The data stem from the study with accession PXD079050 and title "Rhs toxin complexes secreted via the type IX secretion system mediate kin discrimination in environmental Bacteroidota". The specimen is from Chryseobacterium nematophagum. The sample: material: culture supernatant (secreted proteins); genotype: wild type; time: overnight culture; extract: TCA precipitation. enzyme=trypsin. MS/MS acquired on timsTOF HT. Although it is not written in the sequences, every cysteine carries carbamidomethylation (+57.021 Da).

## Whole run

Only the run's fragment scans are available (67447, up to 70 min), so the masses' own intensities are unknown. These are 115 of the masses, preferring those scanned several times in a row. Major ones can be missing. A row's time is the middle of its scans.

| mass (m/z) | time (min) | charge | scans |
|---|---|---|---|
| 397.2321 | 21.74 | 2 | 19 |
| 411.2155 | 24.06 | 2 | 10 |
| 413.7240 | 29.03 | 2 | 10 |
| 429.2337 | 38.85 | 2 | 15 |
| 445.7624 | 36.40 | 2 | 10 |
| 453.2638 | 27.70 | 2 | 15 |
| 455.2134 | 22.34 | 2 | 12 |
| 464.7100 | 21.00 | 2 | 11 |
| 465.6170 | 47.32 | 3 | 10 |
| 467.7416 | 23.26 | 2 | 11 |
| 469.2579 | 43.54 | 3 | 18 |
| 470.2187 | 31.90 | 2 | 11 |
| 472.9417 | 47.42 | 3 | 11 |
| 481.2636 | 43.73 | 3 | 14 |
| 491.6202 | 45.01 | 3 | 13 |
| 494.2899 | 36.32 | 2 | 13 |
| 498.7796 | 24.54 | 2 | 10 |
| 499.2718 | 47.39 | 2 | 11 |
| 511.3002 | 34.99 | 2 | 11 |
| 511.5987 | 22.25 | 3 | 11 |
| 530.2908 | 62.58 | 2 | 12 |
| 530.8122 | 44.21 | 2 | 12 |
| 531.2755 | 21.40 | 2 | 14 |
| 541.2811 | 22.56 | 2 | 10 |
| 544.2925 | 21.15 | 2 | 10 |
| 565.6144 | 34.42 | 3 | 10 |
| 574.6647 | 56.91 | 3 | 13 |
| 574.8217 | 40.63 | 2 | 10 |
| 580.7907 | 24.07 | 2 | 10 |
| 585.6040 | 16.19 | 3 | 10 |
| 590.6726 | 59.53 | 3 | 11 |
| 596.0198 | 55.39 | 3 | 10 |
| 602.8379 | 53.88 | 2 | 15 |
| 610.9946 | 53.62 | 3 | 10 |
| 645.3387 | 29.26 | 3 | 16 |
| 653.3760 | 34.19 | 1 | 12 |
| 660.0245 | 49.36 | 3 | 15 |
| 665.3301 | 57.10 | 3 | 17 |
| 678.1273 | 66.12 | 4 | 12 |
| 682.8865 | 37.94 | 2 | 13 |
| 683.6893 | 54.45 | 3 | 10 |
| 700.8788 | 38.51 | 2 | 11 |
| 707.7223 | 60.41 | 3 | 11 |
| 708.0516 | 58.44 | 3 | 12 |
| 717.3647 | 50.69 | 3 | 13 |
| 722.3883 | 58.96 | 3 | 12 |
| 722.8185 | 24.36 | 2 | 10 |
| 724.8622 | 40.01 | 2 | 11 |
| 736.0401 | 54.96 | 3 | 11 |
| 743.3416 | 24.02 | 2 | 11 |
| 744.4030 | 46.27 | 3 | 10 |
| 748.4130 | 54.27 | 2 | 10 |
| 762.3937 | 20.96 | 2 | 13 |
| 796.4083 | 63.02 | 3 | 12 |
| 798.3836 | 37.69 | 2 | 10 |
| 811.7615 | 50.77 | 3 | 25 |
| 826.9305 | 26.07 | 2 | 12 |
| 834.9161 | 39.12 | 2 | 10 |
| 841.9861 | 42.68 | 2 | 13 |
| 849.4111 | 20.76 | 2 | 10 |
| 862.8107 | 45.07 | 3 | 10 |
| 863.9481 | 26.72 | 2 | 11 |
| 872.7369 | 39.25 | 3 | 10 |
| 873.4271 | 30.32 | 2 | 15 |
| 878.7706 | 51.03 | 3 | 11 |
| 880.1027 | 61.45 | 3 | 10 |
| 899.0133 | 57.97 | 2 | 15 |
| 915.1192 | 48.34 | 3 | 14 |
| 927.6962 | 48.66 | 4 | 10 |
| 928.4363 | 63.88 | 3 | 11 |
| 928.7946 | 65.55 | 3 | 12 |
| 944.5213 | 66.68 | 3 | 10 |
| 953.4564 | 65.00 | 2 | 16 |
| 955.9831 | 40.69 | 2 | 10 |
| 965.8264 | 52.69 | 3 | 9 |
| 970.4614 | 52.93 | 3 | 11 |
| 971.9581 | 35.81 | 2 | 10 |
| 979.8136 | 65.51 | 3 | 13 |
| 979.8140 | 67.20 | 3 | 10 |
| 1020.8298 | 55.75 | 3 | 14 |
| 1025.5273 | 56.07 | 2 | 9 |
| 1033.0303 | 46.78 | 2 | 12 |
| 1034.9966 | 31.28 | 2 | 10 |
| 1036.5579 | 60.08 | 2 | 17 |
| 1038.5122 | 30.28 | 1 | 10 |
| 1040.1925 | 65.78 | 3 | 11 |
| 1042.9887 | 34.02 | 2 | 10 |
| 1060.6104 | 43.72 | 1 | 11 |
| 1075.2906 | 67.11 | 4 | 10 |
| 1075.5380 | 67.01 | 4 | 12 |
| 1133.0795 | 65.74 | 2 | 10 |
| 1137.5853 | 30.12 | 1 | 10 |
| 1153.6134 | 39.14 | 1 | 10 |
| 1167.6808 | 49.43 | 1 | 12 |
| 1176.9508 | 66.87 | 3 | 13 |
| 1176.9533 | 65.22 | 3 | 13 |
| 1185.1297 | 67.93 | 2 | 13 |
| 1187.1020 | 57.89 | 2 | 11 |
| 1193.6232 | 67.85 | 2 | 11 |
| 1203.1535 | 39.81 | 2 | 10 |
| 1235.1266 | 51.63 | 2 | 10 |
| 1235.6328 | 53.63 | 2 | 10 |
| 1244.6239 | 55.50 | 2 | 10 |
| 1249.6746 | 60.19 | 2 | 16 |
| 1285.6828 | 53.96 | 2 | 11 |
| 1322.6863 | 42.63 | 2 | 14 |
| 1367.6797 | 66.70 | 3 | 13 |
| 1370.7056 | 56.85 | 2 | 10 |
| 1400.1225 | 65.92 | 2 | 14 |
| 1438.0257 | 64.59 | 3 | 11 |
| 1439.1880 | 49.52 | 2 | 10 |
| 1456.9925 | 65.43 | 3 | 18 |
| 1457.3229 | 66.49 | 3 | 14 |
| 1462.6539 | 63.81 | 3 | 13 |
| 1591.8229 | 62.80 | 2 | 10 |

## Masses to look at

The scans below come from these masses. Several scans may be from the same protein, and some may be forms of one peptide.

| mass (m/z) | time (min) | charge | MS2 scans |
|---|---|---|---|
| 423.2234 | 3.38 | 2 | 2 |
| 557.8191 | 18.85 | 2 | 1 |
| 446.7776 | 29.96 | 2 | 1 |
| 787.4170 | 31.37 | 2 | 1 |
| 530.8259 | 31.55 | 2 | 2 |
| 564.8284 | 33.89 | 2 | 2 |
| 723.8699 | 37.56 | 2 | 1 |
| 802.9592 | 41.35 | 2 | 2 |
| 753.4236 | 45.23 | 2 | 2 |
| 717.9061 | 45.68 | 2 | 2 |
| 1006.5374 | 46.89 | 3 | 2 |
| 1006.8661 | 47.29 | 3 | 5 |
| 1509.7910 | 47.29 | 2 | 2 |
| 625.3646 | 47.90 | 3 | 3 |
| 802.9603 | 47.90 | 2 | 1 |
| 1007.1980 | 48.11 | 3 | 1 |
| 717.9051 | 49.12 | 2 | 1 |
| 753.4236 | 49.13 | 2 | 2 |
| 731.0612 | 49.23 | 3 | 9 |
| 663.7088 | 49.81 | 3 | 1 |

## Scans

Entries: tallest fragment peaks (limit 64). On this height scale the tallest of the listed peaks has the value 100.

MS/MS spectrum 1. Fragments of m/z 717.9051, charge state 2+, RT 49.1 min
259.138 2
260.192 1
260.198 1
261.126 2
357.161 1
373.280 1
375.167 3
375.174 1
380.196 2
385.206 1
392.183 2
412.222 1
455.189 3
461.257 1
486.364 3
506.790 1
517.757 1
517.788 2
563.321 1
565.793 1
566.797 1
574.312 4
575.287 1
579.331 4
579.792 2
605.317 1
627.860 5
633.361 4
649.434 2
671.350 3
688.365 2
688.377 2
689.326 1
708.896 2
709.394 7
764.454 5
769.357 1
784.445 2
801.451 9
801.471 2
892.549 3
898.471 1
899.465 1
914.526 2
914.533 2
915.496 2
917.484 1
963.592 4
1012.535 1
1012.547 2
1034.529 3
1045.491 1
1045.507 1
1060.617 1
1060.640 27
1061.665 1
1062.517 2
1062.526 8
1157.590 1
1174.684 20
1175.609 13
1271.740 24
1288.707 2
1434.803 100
Leading candidate: YPNPAKDYLIIK - confident
Protein: T9SS C-terminal target domain-containing protein (D1632_06785, A0A3M7LBB1)
Fragment assignments: y2 at 260.198, y3 at 373.280, y4 at 486.364, y5 at 649.434, y6 at 764.454, y7 at 892.549, y8 at 963.592, y9 at 1060.640, y10 at 1174.684, y11 at 1271.740, b2 at 261.126, b3 at 375.167, b6 at 671.350, b9 at 1062.526, b10 at 1175.609, b11 at 1288.707, y10-NH3++ at 579.331, y11-NH3++ at 627.860, b3-H2O at 357.161, b4-NH3 at 455.189, b7-NH3 at 769.357, b9-NH3 at 1045.507, b10-H2O at 1157.590, b10-NH3++ at 579.792, a9 at 1034.529, parent-H2O++ at 708.896, parent-NH3++ at 709.394, parent at 1434.803, internal PNPA at 380.196, internal DYL at 392.183, internal PAKD at 412.222, internal PAKDY at 575.287, internal PAKDYL at 688.365

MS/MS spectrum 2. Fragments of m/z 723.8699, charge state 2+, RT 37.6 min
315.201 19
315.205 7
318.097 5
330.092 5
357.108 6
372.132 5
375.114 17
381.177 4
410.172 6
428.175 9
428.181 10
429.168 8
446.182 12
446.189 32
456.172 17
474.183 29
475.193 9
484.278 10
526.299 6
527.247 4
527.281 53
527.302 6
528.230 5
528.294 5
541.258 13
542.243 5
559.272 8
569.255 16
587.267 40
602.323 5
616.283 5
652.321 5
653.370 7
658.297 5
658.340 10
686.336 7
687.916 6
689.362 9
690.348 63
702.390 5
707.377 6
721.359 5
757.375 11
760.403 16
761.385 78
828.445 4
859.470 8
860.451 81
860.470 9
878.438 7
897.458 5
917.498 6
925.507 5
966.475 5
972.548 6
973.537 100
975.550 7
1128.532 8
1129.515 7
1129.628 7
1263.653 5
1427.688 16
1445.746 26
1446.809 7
Leading candidate: SDDGVLVAYPN(+0.98)PAK - fairly confident
Protein: T9SS C-terminal target domain-containing protein (D1632_06785, A0A3M7LBB1)
Fragment assignments: y3 at 315.201, y5 at 527.281, y6 at 690.348, y7 at 761.385, y8 at 860.451, y9 at 973.537, y11 at 1129.628, b3 at 318.097, b4 at 375.114, b5 at 474.183, b6 at 587.267, b7 at 686.336, b8 at 757.375, y10-NH3++ at 528.294, b4-H2O at 357.108, b5-H2O at 456.172, b6-H2O at 569.255, a5 at 446.189, a6 at 559.272, a7 at 658.340, internal PN(+0.98)PA at 381.177

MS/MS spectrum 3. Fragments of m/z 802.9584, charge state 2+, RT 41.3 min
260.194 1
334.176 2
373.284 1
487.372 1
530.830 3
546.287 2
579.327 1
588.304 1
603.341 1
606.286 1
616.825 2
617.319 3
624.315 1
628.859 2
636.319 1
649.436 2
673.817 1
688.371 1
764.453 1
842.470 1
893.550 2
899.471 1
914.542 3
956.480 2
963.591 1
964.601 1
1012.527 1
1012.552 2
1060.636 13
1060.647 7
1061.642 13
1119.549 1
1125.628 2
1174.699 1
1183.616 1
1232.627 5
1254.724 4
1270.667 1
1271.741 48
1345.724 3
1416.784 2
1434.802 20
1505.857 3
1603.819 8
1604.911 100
Against scan 1, this peptide measures about 170.11 Da heavier. The peaks in common include that scan's y2, y3, y5, y6, y8, y9, y10 and y11. Moved by the same mass: scan 1's b9 to 1232.627 (b11 here), b10 to 1345.724 (b12 here).
Leading candidate: VAYPNPAKDYLIIK - confident
Protein: T9SS C-terminal target domain-containing protein (D1632_06785, A0A3M7LBB1)
Fragment assignments: y2 at 260.194, y3 at 373.284, y5 at 649.436, y6 at 764.453, y8 at 963.591, y9 at 1060.636, y9++ at 530.830, y10 at 1174.699, y11 at 1271.741, y12 at 1434.802, y13 at 1505.857, b3 at 334.176, b9 at 956.480, b10 at 1119.549, b11 at 1232.627, b11++ at 616.825, b12 at 1345.724, y10-NH3++ at 579.327, y11-NH3 at 1254.724, y12-H2O at 1416.784, b6-H2O at 624.315, parent at 1604.911, internal PAKDYL at 688.371, y8 iso1 at 964.601, y9 iso1 at 1061.642

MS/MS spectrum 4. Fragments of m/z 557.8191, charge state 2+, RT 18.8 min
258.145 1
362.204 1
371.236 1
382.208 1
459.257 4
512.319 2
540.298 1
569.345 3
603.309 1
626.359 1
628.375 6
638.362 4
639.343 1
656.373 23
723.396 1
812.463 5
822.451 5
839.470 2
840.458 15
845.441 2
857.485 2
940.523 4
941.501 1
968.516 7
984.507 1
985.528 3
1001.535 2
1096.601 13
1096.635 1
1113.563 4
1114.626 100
Leading candidate: IRELGSPSQK - confident
Protein: T9SS C-terminal target domain-containing protein (D1632_06785, A0A3M7LBB1)
Fragment assignments: y3 at 362.204, y4 at 459.257, y6 at 603.309, y8 at 845.441, y9 at 1001.535, b4 at 512.319, b5 at 569.345, b6 at 656.373, b8 at 840.458, b9 at 968.516, y2-NH3 at 258.145, y9-NH3 at 984.507, b3-NH3 at 382.208, b6-H2O at 638.362, b6-NH3 at 639.343, b8-H2O at 822.451, a3 at 371.236, a6 at 628.375, a8 at 812.463, a9 at 940.523, parent at 1114.626

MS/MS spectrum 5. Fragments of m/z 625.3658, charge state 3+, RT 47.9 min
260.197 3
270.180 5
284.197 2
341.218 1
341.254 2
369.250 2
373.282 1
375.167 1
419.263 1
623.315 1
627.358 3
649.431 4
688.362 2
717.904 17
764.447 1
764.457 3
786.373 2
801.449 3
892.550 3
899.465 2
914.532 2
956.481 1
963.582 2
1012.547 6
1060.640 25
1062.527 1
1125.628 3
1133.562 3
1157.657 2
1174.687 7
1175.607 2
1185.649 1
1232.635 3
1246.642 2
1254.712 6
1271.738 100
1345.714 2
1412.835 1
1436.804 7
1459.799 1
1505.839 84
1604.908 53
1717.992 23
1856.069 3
Against scan 3, the neutral mass is about 269.17 Da heavier. Shared peaks include that scan's y3, y5, y6, y8, y9, y10, y11 and y13.
Leading candidate: GVLVAYPNPAKDYLIIK - confident
Protein: T9SS C-terminal target domain-containing protein (D1632_06785, A0A3M7LBB1)
Fragment assignments: y2 at 260.197, y3 at 373.282, y5 at 649.431, y6 at 764.457, y7 at 892.550, y8 at 963.582, y9 at 1060.640, y10 at 1174.687, y11 at 1271.738, y12++ at 717.904, y13 at 1505.839, y14 at 1604.908, y15 at 1717.992, b3 at 270.180, b4 at 369.250, y10-NH3 at 1157.657, y11-NH3 at 1254.712, a4 at 341.254, internal LVA at 284.197, internal YPN at 375.167, internal PNPAKD at 623.315, internal PAKDYL at 688.362

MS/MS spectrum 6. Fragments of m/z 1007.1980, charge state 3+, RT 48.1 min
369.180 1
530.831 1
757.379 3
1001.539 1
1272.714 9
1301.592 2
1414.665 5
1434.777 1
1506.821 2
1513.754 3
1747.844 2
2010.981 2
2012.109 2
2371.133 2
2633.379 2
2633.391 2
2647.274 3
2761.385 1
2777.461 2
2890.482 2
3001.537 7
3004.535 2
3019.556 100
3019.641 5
Relative to scan 3, this peptide measures about 1414.67 Da heavier. Recurring here: scan 3's y9++. Shifted by that mass: scan 3's b9 to 2371.133 (b23 here), b11 to 2647.274 (b25 here).
Leading candidate: ELGSPSQ(+0.98)KSDDGVLVAYPN(+0.98)PAKDYLIIK - leaning
Protein: T9SS C-terminal target domain-containing protein (D1632_06785, A0A3M7LBB1), if the peptide is right
Fragment assignments: y9++ at 530.831, y11 at 1272.714, y13 at 1506.821, y24 at 2633.379, y26 at 2777.461, y27 at 2890.482, b13 at 1301.592, b14 at 1414.665, b15 at 1513.754, b15++ at 757.379, b17 at 1747.844, b23 at 2371.133, b25 at 2647.274, b4-H2O at 369.180, parent at 3019.556

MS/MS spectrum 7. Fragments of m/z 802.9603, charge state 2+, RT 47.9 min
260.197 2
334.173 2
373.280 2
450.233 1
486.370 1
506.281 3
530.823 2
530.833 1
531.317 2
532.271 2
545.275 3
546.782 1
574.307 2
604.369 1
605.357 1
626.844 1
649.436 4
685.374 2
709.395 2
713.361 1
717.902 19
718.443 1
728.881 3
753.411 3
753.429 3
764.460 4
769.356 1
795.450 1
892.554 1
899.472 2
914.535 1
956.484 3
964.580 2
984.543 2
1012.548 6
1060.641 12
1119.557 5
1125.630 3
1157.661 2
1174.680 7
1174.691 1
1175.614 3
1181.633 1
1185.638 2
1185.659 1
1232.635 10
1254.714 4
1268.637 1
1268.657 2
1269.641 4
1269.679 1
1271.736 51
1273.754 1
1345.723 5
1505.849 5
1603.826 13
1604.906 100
Same precursor as scan 3, but 7 min later. Shared peaks include that scan's y3, y5, y6, y9, y9++, y10, y11 and y13.
Leading candidate: VAYPNPAKDYLIIK - confident
Protein: T9SS C-terminal target domain-containing protein (D1632_06785, A0A3M7LBB1)
Fragment assignments: y2 at 260.197, y3 at 373.280, y4 at 486.370, y5 at 649.436, y6 at 764.460, y7 at 892.554, y9 at 1060.641, y9++ at 530.823, y10 at 1174.680, y11 at 1271.736, y12++ at 717.902, y13 at 1505.849, y13++ at 753.429, b3 at 334.173, b5 at 545.275, b7 at 713.361, b9 at 956.484, b10 at 1119.557, b11 at 1232.635, b12 at 1345.723, y10-NH3 at 1157.661, y11-NH3 at 1254.714, y12-NH3++ at 709.395, parent at 1604.906

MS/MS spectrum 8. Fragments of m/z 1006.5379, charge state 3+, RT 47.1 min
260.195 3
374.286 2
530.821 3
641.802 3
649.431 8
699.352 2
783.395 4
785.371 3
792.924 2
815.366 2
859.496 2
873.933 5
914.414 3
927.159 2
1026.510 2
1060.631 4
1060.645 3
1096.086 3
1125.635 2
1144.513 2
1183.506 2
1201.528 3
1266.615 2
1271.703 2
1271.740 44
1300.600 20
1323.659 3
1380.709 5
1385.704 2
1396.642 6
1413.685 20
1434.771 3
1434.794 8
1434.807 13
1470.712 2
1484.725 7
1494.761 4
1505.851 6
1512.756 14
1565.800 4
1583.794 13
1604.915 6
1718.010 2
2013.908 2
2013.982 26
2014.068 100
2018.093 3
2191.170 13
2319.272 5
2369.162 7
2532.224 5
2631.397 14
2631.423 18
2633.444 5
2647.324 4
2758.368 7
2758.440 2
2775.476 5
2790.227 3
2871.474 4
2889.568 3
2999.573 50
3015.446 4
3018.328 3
Relative to scan 5, the neutral mass is about 1143.52 Da heavier. Recurring here: scan 5's y2, y5, y9, y11, y13, y14 and y15. Shifted by that mass: scan 5's b3 to 1413.685 (b14 here), b4 to 1512.756 (b15 here).
Leading candidate: ELGSPSQKSDDGVLVAYPNPAKDYLIIK - confident
Protein: T9SS C-terminal target domain-containing protein (D1632_06785, A0A3M7LBB1)
Fragment assignments: y2 at 260.195, y5 at 649.431, y9 at 1060.645, y9++ at 530.821, y11 at 1271.740, y12 at 1434.794, y13 at 1505.851, y14 at 1604.915, y15 at 1718.010, y15++ at 859.496, y20 at 2191.170, y20++ at 1096.086, y21 at 2319.272, y24 at 2631.397, y26 at 2775.476, b11 at 1144.513, b12 at 1201.528, b13 at 1300.600, b14 at 1413.685, b15 at 1512.756, b16 at 1583.794, b17++ at 873.933, b23 at 2369.162, b24 at 2532.224, b24++ at 1266.615, b26 at 2758.368, b27 at 2871.474, y26-NH3 at 2758.440, b12-H2O at 1183.506, b13-H2O++ at 641.802, b14-NH3 at 1396.642, b15-H2O at 1494.761, b16-H2O at 1565.800, b16-H2O++ at 783.395

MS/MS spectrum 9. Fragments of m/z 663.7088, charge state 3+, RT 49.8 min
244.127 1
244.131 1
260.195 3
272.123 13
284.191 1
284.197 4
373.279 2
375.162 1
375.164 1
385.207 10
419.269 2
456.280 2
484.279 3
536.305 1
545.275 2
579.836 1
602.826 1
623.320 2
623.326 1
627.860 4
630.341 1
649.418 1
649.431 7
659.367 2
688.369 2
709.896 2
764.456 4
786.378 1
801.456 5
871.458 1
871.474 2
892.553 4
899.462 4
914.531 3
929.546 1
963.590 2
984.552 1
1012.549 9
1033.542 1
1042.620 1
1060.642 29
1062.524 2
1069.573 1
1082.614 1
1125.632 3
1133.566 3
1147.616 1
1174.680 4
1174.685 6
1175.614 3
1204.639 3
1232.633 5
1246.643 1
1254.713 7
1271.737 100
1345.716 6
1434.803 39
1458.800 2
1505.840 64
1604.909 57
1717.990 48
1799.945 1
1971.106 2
Relative to scan 5, the neutral mass is about 115.03 Da heavier. Recurring here: scan 5's y7, y8, y9, y10, y11, y13, y14 and y15. Shifted by that mass: scan 5's b3 to 385.207 (b4 here), b4 to 484.279 (b5 here).
Leading candidate: DGVLVAYPNPAKDYLIIK - confident
Protein: T9SS C-terminal target domain-containing protein (D1632_06785, A0A3M7LBB1)
Fragment assignments: y2 at 260.195, y3 at 373.279, y5 at 649.431, y6 at 764.456, y7 at 892.553, y8 at 963.590, y9 at 1060.642, y10 at 1174.685, y11 at 1271.737, y12 at 1434.803, y13 at 1505.840, y14 at 1604.909, y15 at 1717.990, b3 at 272.123, b4 at 385.207, b5 at 484.279, y11-NH3 at 1254.713, y11-NH3++ at 627.860, a3 at 244.131, a5 at 456.280, internal LVA at 284.197, internal YPN at 375.164, internal PNPAKD at 623.320, internal PAKDYL at 688.369

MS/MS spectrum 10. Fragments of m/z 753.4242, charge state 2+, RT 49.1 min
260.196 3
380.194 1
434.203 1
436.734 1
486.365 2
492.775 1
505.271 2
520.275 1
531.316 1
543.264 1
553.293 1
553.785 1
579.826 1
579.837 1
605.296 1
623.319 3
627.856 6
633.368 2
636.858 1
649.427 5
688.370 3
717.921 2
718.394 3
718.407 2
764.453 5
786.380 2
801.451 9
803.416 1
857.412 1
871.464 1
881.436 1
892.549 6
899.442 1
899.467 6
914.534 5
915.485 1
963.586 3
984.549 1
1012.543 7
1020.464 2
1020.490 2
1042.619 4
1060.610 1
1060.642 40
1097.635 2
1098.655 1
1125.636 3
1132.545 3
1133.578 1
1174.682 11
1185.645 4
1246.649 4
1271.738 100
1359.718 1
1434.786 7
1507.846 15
Against scan 1, the neutral mass is about 71.04 Da heavier. The peaks in common include that scan's y4, y5, y6, y7, y8, y9, y10 and y11. Shifted by that mass: that scan's b9 to 1133.578 (b10 here), b10 to 1246.649 (b11 here), b11 to 1359.718 (b12 here).
Leading candidate: AYPNPAKDYLIIK - confident
Protein: T9SS C-terminal target domain-containing protein (D1632_06785, A0A3M7LBB1)
Fragment assignments: y2 at 260.196, y4 at 486.365, y5 at 649.427, y6 at 764.453, y7 at 892.549, y8 at 963.586, y9 at 1060.642, y10 at 1174.682, y11 at 1271.738, y12 at 1434.786, b5 at 543.264, b8 at 857.412, b9 at 1020.490, b10 at 1133.578, b11 at 1246.649, b12 at 1359.718, y9-H2O at 1042.619, y11-NH3++ at 627.856, internal PNPA at 380.194, internal KDYL at 520.275, internal PAKDYL at 688.370

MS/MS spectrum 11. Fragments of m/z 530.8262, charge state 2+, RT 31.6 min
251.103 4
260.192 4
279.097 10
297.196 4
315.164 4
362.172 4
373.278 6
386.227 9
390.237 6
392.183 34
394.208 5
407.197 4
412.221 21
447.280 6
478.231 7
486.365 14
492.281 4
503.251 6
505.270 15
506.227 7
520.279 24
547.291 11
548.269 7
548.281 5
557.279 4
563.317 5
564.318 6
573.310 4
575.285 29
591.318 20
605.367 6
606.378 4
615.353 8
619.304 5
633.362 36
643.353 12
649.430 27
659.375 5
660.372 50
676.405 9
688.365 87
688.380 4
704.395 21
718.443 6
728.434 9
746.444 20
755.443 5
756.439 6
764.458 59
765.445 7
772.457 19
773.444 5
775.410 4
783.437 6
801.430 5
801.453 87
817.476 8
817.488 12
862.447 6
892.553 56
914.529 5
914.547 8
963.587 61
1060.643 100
Compared with scan 1, the neutral mass is about 374.16 Da lighter. The peaks in common include that scan's y3, y4, y5, y6, y7 and y8. Moved by the same mass: that scan's b6 to 297.196 (b3 here), b9 to 688.365 (b6 here), b10 to 801.453 (b7 here), b11 to 914.529 (b8 here).
Leading candidate: PAKDYLIIK - confident
Protein: T9SS C-terminal target domain-containing protein (D1632_06785, A0A3M7LBB1)
Fragment assignments: y3 at 373.278, y4 at 486.365, y5 at 649.430, y6 at 764.458, y7 at 892.553, y8 at 963.587, b3 at 297.196, b4 at 412.221, b5 at 575.285, b6 at 688.365, b7 at 801.453, b8 at 914.529, y6-H2O at 746.444, b4-H2O at 394.208, b5-H2O at 557.279, b7-H2O at 783.437, a5 at 547.291, a6 at 660.372, parent at 1060.643, internal DY-CO at 251.103, internal DY at 279.097, internal YLI at 390.237, internal DYL at 392.183, internal KDY at 407.197, internal AKDY at 478.231, internal DYLI at 505.270, internal KDYL at 520.279

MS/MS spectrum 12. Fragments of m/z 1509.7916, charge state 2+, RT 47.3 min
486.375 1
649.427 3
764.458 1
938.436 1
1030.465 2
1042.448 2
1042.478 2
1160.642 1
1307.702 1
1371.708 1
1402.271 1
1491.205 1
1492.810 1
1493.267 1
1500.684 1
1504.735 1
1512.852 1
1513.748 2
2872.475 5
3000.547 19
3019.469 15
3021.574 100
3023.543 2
Leading candidate: ELGSPSQ(+0.98)KSDDGVLVAYPNPAKDYLIIK - tentative
Protein: T9SS C-terminal target domain-containing protein (D1632_06785, A0A3M7LBB1), if the peptide is right
Fragment assignments: y4 at 486.375, y5 at 649.427, y6 at 764.458, b10 at 1030.465, b15 at 1513.748, b27 at 2872.475, y24-H2O++ at 1307.702

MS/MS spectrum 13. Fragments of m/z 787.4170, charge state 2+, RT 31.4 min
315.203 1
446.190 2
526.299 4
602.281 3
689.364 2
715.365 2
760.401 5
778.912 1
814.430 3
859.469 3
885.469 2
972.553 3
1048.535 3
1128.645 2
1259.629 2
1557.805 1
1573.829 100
Leading candidate: KSDDGVLVAYPNPAK - confident
Protein: T9SS C-terminal target domain-containing protein (D1632_06785, A0A3M7LBB1)
Fragment assignments: y3 at 315.203, y5 at 526.299, y6 at 689.364, y7 at 760.401, y8 at 859.469, y9 at 972.553, y11 at 1128.645, b4 at 446.190, b6 at 602.281, b7 at 715.365, b8 at 814.430, b9 at 885.469, b10 at 1048.535, b12 at 1259.629, parent at 1573.829

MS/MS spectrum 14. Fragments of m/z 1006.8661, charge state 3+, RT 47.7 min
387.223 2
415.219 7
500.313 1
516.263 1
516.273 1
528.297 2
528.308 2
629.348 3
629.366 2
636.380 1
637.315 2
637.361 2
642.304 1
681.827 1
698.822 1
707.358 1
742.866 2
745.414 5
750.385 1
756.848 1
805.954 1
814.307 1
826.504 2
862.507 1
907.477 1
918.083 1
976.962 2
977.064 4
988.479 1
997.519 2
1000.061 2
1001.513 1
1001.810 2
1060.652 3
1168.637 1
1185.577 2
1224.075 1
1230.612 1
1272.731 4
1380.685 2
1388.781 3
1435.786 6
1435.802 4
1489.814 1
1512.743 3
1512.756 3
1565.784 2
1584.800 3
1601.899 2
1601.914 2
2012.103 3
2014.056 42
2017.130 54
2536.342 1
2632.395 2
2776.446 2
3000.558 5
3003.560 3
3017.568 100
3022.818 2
Compared with scan 8, this peptide measures about 0.98 Da heavier. The peaks in common include that scan's b15 and y9. Moved by the same mass: that scan's y11 to 1272.731, y12 to 1435.786, y24 to 2632.395, y26 to 2776.446.
Leading candidate: ELGSPSQKSDDGVLVAYPN(+0.98)PAKDYLIIK - fairly confident
Protein: T9SS C-terminal target domain-containing protein (D1632_06785, A0A3M7LBB1)
Fragment assignments: y9 at 1060.652, y11 at 1272.731, y12 at 1435.786, y24 at 2632.395, y26 at 2776.446, b15 at 1512.756, b23++ at 1185.577, b16-H2O at 1565.784

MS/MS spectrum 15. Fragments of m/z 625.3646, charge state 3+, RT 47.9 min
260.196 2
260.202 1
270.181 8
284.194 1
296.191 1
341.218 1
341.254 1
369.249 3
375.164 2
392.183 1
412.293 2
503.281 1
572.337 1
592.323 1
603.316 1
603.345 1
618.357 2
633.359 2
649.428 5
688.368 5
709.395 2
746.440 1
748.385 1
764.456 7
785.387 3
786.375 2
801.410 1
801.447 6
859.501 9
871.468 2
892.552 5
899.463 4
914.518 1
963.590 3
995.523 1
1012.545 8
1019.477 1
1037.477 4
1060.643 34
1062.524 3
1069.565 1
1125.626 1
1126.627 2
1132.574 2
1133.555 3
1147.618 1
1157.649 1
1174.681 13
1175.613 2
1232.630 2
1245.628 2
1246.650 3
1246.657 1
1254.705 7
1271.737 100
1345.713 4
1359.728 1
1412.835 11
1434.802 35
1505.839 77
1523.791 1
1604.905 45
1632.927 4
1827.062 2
The same precursor as scan 5 and at about the same time. Shared peaks include that scan's y6, y7, y8, y9, y10, y11, y13 and y14.
Leading candidate: GVLVAYPNPAKDYLIIK - confident
Protein: T9SS C-terminal target domain-containing protein (D1632_06785, A0A3M7LBB1)
Fragment assignments: y2 at 260.196, y5 at 649.428, y6 at 764.456, y7 at 892.552, y8 at 963.590, y9 at 1060.643, y10 at 1174.681, y11 at 1271.737, y12 at 1434.802, y13 at 1505.839, y14 at 1604.905, y15++ at 859.501, b3 at 270.181, b4 at 369.249, b6 at 603.345, y6-H2O at 746.440, y10-NH3 at 1157.649, y11-NH3 at 1254.705, y12-NH3++ at 709.395, a4 at 341.254, internal YPN at 375.164, internal DYL at 392.183, internal PAKDYL at 688.368

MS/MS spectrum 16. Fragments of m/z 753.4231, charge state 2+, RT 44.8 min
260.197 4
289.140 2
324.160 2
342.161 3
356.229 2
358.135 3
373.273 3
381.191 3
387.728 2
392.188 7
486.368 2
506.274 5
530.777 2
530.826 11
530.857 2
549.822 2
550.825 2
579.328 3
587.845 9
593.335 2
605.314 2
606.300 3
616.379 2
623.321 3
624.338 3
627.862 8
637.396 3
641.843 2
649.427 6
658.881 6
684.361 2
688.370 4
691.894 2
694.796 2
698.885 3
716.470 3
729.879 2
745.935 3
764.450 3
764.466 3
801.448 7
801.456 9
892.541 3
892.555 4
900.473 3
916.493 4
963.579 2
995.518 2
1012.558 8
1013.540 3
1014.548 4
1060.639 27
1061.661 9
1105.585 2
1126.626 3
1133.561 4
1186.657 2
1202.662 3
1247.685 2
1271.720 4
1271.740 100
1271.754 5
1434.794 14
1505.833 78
The same precursor as scan 10, but 4 min earlier. Recurring here: scan 10's y4, y5, y6, y7, y8, y9, y11 and y12.
Leading candidate: AYPNPAKDYLIIK - confident
Protein: T9SS C-terminal target domain-containing protein (D1632_06785, A0A3M7LBB1)
Fragment assignments: y2 at 260.197, y4 at 486.368, y5 at 649.427, y6 at 764.450, y7 at 892.555, y8 at 963.579, y9 at 1060.639, y9++ at 530.826, y10++ at 587.845, y11 at 1271.740, y12 at 1434.794, b10 at 1133.561, y10-NH3++ at 579.328, y11-NH3++ at 627.862, parent at 1505.833, internal PAKDYL at 688.370

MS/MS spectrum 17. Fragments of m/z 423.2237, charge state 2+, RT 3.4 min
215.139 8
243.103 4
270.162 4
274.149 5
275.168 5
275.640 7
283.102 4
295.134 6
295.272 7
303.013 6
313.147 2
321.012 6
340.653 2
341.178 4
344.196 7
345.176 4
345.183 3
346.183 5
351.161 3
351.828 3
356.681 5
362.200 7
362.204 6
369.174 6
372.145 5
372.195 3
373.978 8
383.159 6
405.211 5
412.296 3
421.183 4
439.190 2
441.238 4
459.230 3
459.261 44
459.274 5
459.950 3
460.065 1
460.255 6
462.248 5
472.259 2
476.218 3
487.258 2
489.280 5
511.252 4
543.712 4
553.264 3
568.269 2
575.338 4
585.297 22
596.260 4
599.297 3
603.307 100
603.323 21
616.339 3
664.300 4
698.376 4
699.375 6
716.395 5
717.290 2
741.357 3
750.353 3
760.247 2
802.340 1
Compared with scan 4, the neutral mass is about 269.19 Da lighter. The peaks in common include scan 4's y3, y4 and y6.
Leading candidate: ELGSPSQK - fairly confident
Protein: T9SS C-terminal target domain-containing protein (D1632_06785, A0A3M7LBB1)
Fragment assignments: y2 at 275.168, y3 at 362.204, y4 at 459.261, y6 at 603.307, y7 at 716.395, y3-H2O at 344.196, y3-NH3 at 345.176, y4-H2O at 441.238, y6-H2O at 585.297, y7-H2O at 698.376, y7-NH3 at 699.375, b4-H2O at 369.174, b6-H2O at 553.264, a2 at 215.139

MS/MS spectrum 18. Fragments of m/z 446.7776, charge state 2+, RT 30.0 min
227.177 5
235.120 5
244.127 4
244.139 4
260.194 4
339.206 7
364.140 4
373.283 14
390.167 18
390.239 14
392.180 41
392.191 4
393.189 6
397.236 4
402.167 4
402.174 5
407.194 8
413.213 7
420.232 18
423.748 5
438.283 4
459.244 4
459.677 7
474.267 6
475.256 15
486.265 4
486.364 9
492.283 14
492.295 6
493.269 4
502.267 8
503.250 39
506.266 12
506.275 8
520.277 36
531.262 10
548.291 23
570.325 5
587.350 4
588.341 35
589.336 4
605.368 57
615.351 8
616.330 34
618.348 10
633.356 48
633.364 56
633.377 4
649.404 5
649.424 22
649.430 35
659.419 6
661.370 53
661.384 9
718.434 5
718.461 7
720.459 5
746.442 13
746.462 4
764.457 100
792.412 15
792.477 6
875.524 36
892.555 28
Relative to scan 11, this peptide measures about 168.10 Da lighter. Recurring here: scan 11's y3, y4, y5 and y6. Moved by the same mass: scan 11's b4 to 244.127 (b2 here), b5 to 407.194 (b3 here), b6 to 520.277 (b4 here), b7 to 633.364 (b5 here), b8 to 746.442 (b6 here).
Leading candidate: KDYLIIK - confident
Protein: T9SS C-terminal target domain-containing protein (D1632_06785, A0A3M7LBB1)
Fragment assignments: y2 at 260.194, y3 at 373.283, y4 at 486.364, y5 at 649.430, y6 at 764.457, b2 at 244.127, b3 at 407.194, b4 at 520.277, b5 at 633.364, b6 at 746.442, b3-NH3 at 390.167, b4-H2O at 502.267, b4-NH3 at 503.250, b5-H2O at 615.351, b5-NH3 at 616.330, a4 at 492.283, a5 at 605.368, parent at 892.555, internal YLI at 390.239, internal DYL at 392.180

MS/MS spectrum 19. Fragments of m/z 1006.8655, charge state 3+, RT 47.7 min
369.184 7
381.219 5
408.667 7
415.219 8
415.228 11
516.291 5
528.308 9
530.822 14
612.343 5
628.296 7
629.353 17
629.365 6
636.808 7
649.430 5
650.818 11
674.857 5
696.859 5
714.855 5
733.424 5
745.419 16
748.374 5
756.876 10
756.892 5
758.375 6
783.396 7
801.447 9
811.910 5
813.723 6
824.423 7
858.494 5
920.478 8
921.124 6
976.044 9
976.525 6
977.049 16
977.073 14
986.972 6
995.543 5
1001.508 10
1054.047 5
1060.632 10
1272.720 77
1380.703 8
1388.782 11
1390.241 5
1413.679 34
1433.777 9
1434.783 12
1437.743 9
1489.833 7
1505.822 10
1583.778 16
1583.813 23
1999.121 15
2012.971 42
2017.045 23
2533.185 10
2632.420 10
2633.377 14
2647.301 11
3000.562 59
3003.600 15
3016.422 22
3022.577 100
Same precursor as scan 14 and at about the same time. The peaks in common include scan 14's y9, y11 and y24.
Leading candidate: ELGSPSQKSDDGVLVAYPN(+0.98)PAKDYLIIK - fairly confident
Protein: T9SS C-terminal target domain-containing protein (D1632_06785, A0A3M7LBB1)
Fragment assignments: y5 at 649.430, y9 at 1060.632, y9++ at 530.822, y11 at 1272.720, y18++ at 995.543, y24 at 2632.420, b14 at 1413.679, b15++ at 756.876, b16 at 1583.778, b24 at 2533.185, b4-H2O at 369.184, b15-NH3++ at 748.374, b16-H2O++ at 783.396

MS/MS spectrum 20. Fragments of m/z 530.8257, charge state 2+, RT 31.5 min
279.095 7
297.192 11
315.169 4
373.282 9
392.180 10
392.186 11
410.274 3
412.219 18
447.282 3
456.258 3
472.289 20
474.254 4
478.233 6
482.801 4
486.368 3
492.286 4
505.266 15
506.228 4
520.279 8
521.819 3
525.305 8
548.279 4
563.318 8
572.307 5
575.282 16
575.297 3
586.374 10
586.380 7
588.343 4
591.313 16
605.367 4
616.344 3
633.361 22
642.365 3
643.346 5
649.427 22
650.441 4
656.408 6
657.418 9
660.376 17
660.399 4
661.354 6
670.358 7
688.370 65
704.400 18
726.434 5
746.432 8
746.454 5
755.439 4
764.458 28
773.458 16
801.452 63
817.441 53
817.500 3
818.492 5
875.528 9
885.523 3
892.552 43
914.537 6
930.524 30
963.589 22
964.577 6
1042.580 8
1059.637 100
The same precursor as scan 11 and at about the same time. The peaks in common include scan 11's b7, b8, y3, y4, y5, y6, y7 and y8.
Leading candidate: PAKDYLIIK - confident
Protein: T9SS C-terminal target domain-containing protein (D1632_06785, A0A3M7LBB1)
Fragment assignments: y3 at 373.282, y4 at 486.368, y5 at 649.427, y6 at 764.458, y7 at 892.552, y8 at 963.589, b3 at 297.192, b4 at 412.219, b5 at 575.282, b6 at 688.370, b7 at 801.452, b8 at 914.537, y6-H2O at 746.454, y7-NH3 at 875.528, b6-H2O at 670.358, a6 at 660.376, a7 at 773.458, parent-H2O++ at 521.819, internal AKD at 315.169, internal DYL at 392.180, internal AKDY at 478.233, internal DYLI at 505.266, internal KDYL at 520.279

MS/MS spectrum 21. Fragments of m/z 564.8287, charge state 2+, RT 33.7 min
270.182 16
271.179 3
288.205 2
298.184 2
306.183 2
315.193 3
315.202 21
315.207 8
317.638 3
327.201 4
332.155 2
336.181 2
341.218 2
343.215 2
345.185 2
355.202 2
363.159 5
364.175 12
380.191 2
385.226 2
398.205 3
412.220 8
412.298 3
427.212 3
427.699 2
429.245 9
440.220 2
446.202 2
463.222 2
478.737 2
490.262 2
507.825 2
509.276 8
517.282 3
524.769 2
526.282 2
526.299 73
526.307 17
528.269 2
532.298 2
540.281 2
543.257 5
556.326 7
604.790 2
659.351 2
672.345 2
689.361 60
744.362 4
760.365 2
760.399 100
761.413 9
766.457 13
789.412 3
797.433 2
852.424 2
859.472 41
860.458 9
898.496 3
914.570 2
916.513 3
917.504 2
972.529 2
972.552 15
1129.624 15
Against scan 13, this peptide measures about 445.18 Da lighter. Shared peaks include that scan's y3, y5, y6, y7, y8 and y9. Moved by the same mass: scan 13's b7 to 270.182 (b3 here).
Leading candidate: GVLVAYPNPAK - confident
Protein: T9SS C-terminal target domain-containing protein (D1632_06785, A0A3M7LBB1)
Fragment assignments: y3 at 315.202, y4 at 429.245, y5 at 526.299, y6 at 689.361, y6++ at 345.185, y7 at 760.399, y8 at 859.472, y9 at 972.552, b3 at 270.182, y4-NH3 at 412.220, y5-NH3 at 509.276, internal PNPA at 380.191, internal AYPN at 446.202

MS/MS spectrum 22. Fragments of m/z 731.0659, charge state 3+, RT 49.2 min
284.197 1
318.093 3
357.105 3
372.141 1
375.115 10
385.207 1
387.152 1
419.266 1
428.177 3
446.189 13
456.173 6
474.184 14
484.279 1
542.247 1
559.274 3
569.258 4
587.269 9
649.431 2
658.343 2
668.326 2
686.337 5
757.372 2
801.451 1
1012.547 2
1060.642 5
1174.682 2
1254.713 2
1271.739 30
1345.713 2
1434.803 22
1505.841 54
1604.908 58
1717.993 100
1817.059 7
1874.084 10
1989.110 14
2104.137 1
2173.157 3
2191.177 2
Compared with scan 9, the neutral mass is about 202.07 Da heavier. Shared peaks include that scan's y5, y9, y10, y11, y12, y13, y14 and y15. Moved by the same mass: that scan's b3 to 474.184 (b5 here), b4 to 587.269 (b6 here), b5 to 686.337 (b7 here).
Leading candidate: SDDGVLVAYPNPAKDYLIIK - confident
Protein: T9SS C-terminal target domain-containing protein (D1632_06785, A0A3M7LBB1)
Fragment assignments: y5 at 649.431, y9 at 1060.642, y10 at 1174.682, y11 at 1271.739, y12 at 1434.803, y13 at 1505.841, y14 at 1604.908, y15 at 1717.993, y16 at 1817.059, y17 at 1874.084, y18 at 1989.110, y19 at 2104.137, b3 at 318.093, b4 at 375.115, b5 at 474.184, b6 at 587.269, b7 at 686.337, b8 at 757.372, y11-NH3 at 1254.713, b4-H2O at 357.105, b5-H2O at 456.173, b6-H2O at 569.258, b7-H2O at 668.326, a5 at 446.189, a6 at 559.274, a7 at 658.343, parent at 2191.177, internal LVA at 284.197, internal DGVL at 385.207, internal DDGV at 387.152

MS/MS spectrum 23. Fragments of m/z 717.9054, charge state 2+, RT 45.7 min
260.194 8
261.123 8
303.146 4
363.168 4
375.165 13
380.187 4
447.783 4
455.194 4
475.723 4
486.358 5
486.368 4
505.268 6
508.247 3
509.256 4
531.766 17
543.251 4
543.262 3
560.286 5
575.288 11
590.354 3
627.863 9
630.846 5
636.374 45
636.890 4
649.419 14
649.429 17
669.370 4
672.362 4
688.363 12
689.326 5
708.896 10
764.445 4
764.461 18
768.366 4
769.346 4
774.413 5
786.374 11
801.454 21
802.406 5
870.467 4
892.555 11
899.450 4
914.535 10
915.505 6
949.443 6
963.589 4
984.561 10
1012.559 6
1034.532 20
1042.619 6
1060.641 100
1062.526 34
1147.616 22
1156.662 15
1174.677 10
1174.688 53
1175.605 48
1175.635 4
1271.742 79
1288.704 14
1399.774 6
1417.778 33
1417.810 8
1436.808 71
The same precursor as scan 1, but 3 min earlier. The peaks in common include scan 1's y4, y5, y6, y7, y8, y9, y10 and y11.
Leading candidate: YPNPAKDYLIIK - confident
Protein: T9SS C-terminal target domain-containing protein (D1632_06785, A0A3M7LBB1)
Fragment assignments: y2 at 260.194, y4 at 486.368, y5 at 649.429, y6 at 764.461, y7 at 892.555, y8 at 963.589, y9 at 1060.641, y10 at 1174.688, y11 at 1271.742, y11++ at 636.374, b2 at 261.123, b3 at 375.165, b5 at 543.251, b7 at 786.374, b8 at 949.443, b9 at 1062.526, b9++ at 531.766, b10 at 1175.605, b11 at 1288.704, y9-H2O at 1042.619, y10-H2O at 1156.662, y11-NH3++ at 627.863, b4-NH3 at 455.194, b7-H2O at 768.366, b7-NH3 at 769.346, a9 at 1034.532, a10 at 1147.616, parent-H2O++ at 708.896, internal DYLI at 505.268, internal PAKDYL at 688.363

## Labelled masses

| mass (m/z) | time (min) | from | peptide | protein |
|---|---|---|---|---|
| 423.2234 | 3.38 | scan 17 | ELGSPSQK | T9SS C-terminal target domain-containing protein (A0A3M7LBB1) |
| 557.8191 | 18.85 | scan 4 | IRELGSPSQK | T9SS C-terminal target domain-containing protein (A0A3M7LBB1) |
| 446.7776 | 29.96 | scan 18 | KDYLIIK | T9SS C-terminal target domain-containing protein (A0A3M7LBB1) |
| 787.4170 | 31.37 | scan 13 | KSDDGVLVAYPNPAK | T9SS C-terminal target domain-containing protein (A0A3M7LBB1) |
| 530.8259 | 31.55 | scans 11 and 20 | PAKDYLIIK | T9SS C-terminal target domain-containing protein (A0A3M7LBB1) |
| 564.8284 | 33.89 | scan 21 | GVLVAYPNPAK | T9SS C-terminal target domain-containing protein (A0A3M7LBB1) |
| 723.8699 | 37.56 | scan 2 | SDDGVLVAYPN(+0.98)PAK | T9SS C-terminal target domain-containing protein (A0A3M7LBB1) |
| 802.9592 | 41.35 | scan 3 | VAYPNPAKDYLIIK | T9SS C-terminal target domain-containing protein (A0A3M7LBB1) |
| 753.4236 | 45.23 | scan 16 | AYPNPAKDYLIIK | T9SS C-terminal target domain-containing protein (A0A3M7LBB1) |
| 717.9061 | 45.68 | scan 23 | YPNPAKDYLIIK | T9SS C-terminal target domain-containing protein (A0A3M7LBB1) |
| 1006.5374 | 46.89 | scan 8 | ELGSPSQKSDDGVLVAYPNPAKDYLIIK | T9SS C-terminal target domain-containing protein (A0A3M7LBB1) |
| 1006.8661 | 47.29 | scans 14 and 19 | ELGSPSQKSDDGVLVAYPN(+0.98)PAKDYLIIK | T9SS C-terminal target domain-containing protein (A0A3M7LBB1) |
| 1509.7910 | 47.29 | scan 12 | ELGSPSQ(+0.98)KSDDGVLVAYPNPAKDYLIIK (only a guess) | T9SS C-terminal target domain-containing protein (A0A3M7LBB1), if the peptide is right |
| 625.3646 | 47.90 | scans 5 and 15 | GVLVAYPNPAKDYLIIK | T9SS C-terminal target domain-containing protein (A0A3M7LBB1) |
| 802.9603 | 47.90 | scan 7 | VAYPNPAKDYLIIK | T9SS C-terminal target domain-containing protein (A0A3M7LBB1) |
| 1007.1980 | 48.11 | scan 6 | ELGSPSQ(+0.98)KSDDGVLVAYPN(+0.98)PAKDYLIIK (uncertain) | T9SS C-terminal target domain-containing protein (A0A3M7LBB1), if the peptide is right |
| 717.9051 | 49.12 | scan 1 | YPNPAKDYLIIK | T9SS C-terminal target domain-containing protein (A0A3M7LBB1) |
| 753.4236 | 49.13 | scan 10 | AYPNPAKDYLIIK | T9SS C-terminal target domain-containing protein (A0A3M7LBB1) |
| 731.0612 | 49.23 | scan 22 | SDDGVLVAYPNPAKDYLIIK | T9SS C-terminal target domain-containing protein (A0A3M7LBB1) |
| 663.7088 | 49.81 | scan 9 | DGVLVAYPNPAKDYLIIK | T9SS C-terminal target domain-containing protein (A0A3M7LBB1) |

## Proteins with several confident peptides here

- Scans 1, 2, 3, 4, 5, 7, 8, 9, 10, 11, 13, 14, 15, 16, 17, 18, 19, 20, 21, 22 and 23: 14 peptides of T9SS C-terminal target domain-containing protein (D1632_06785, A0A3M7LBB1). These scans cover residues 25-54 of its 116 residues. Scans 6 and 12 may belong here too.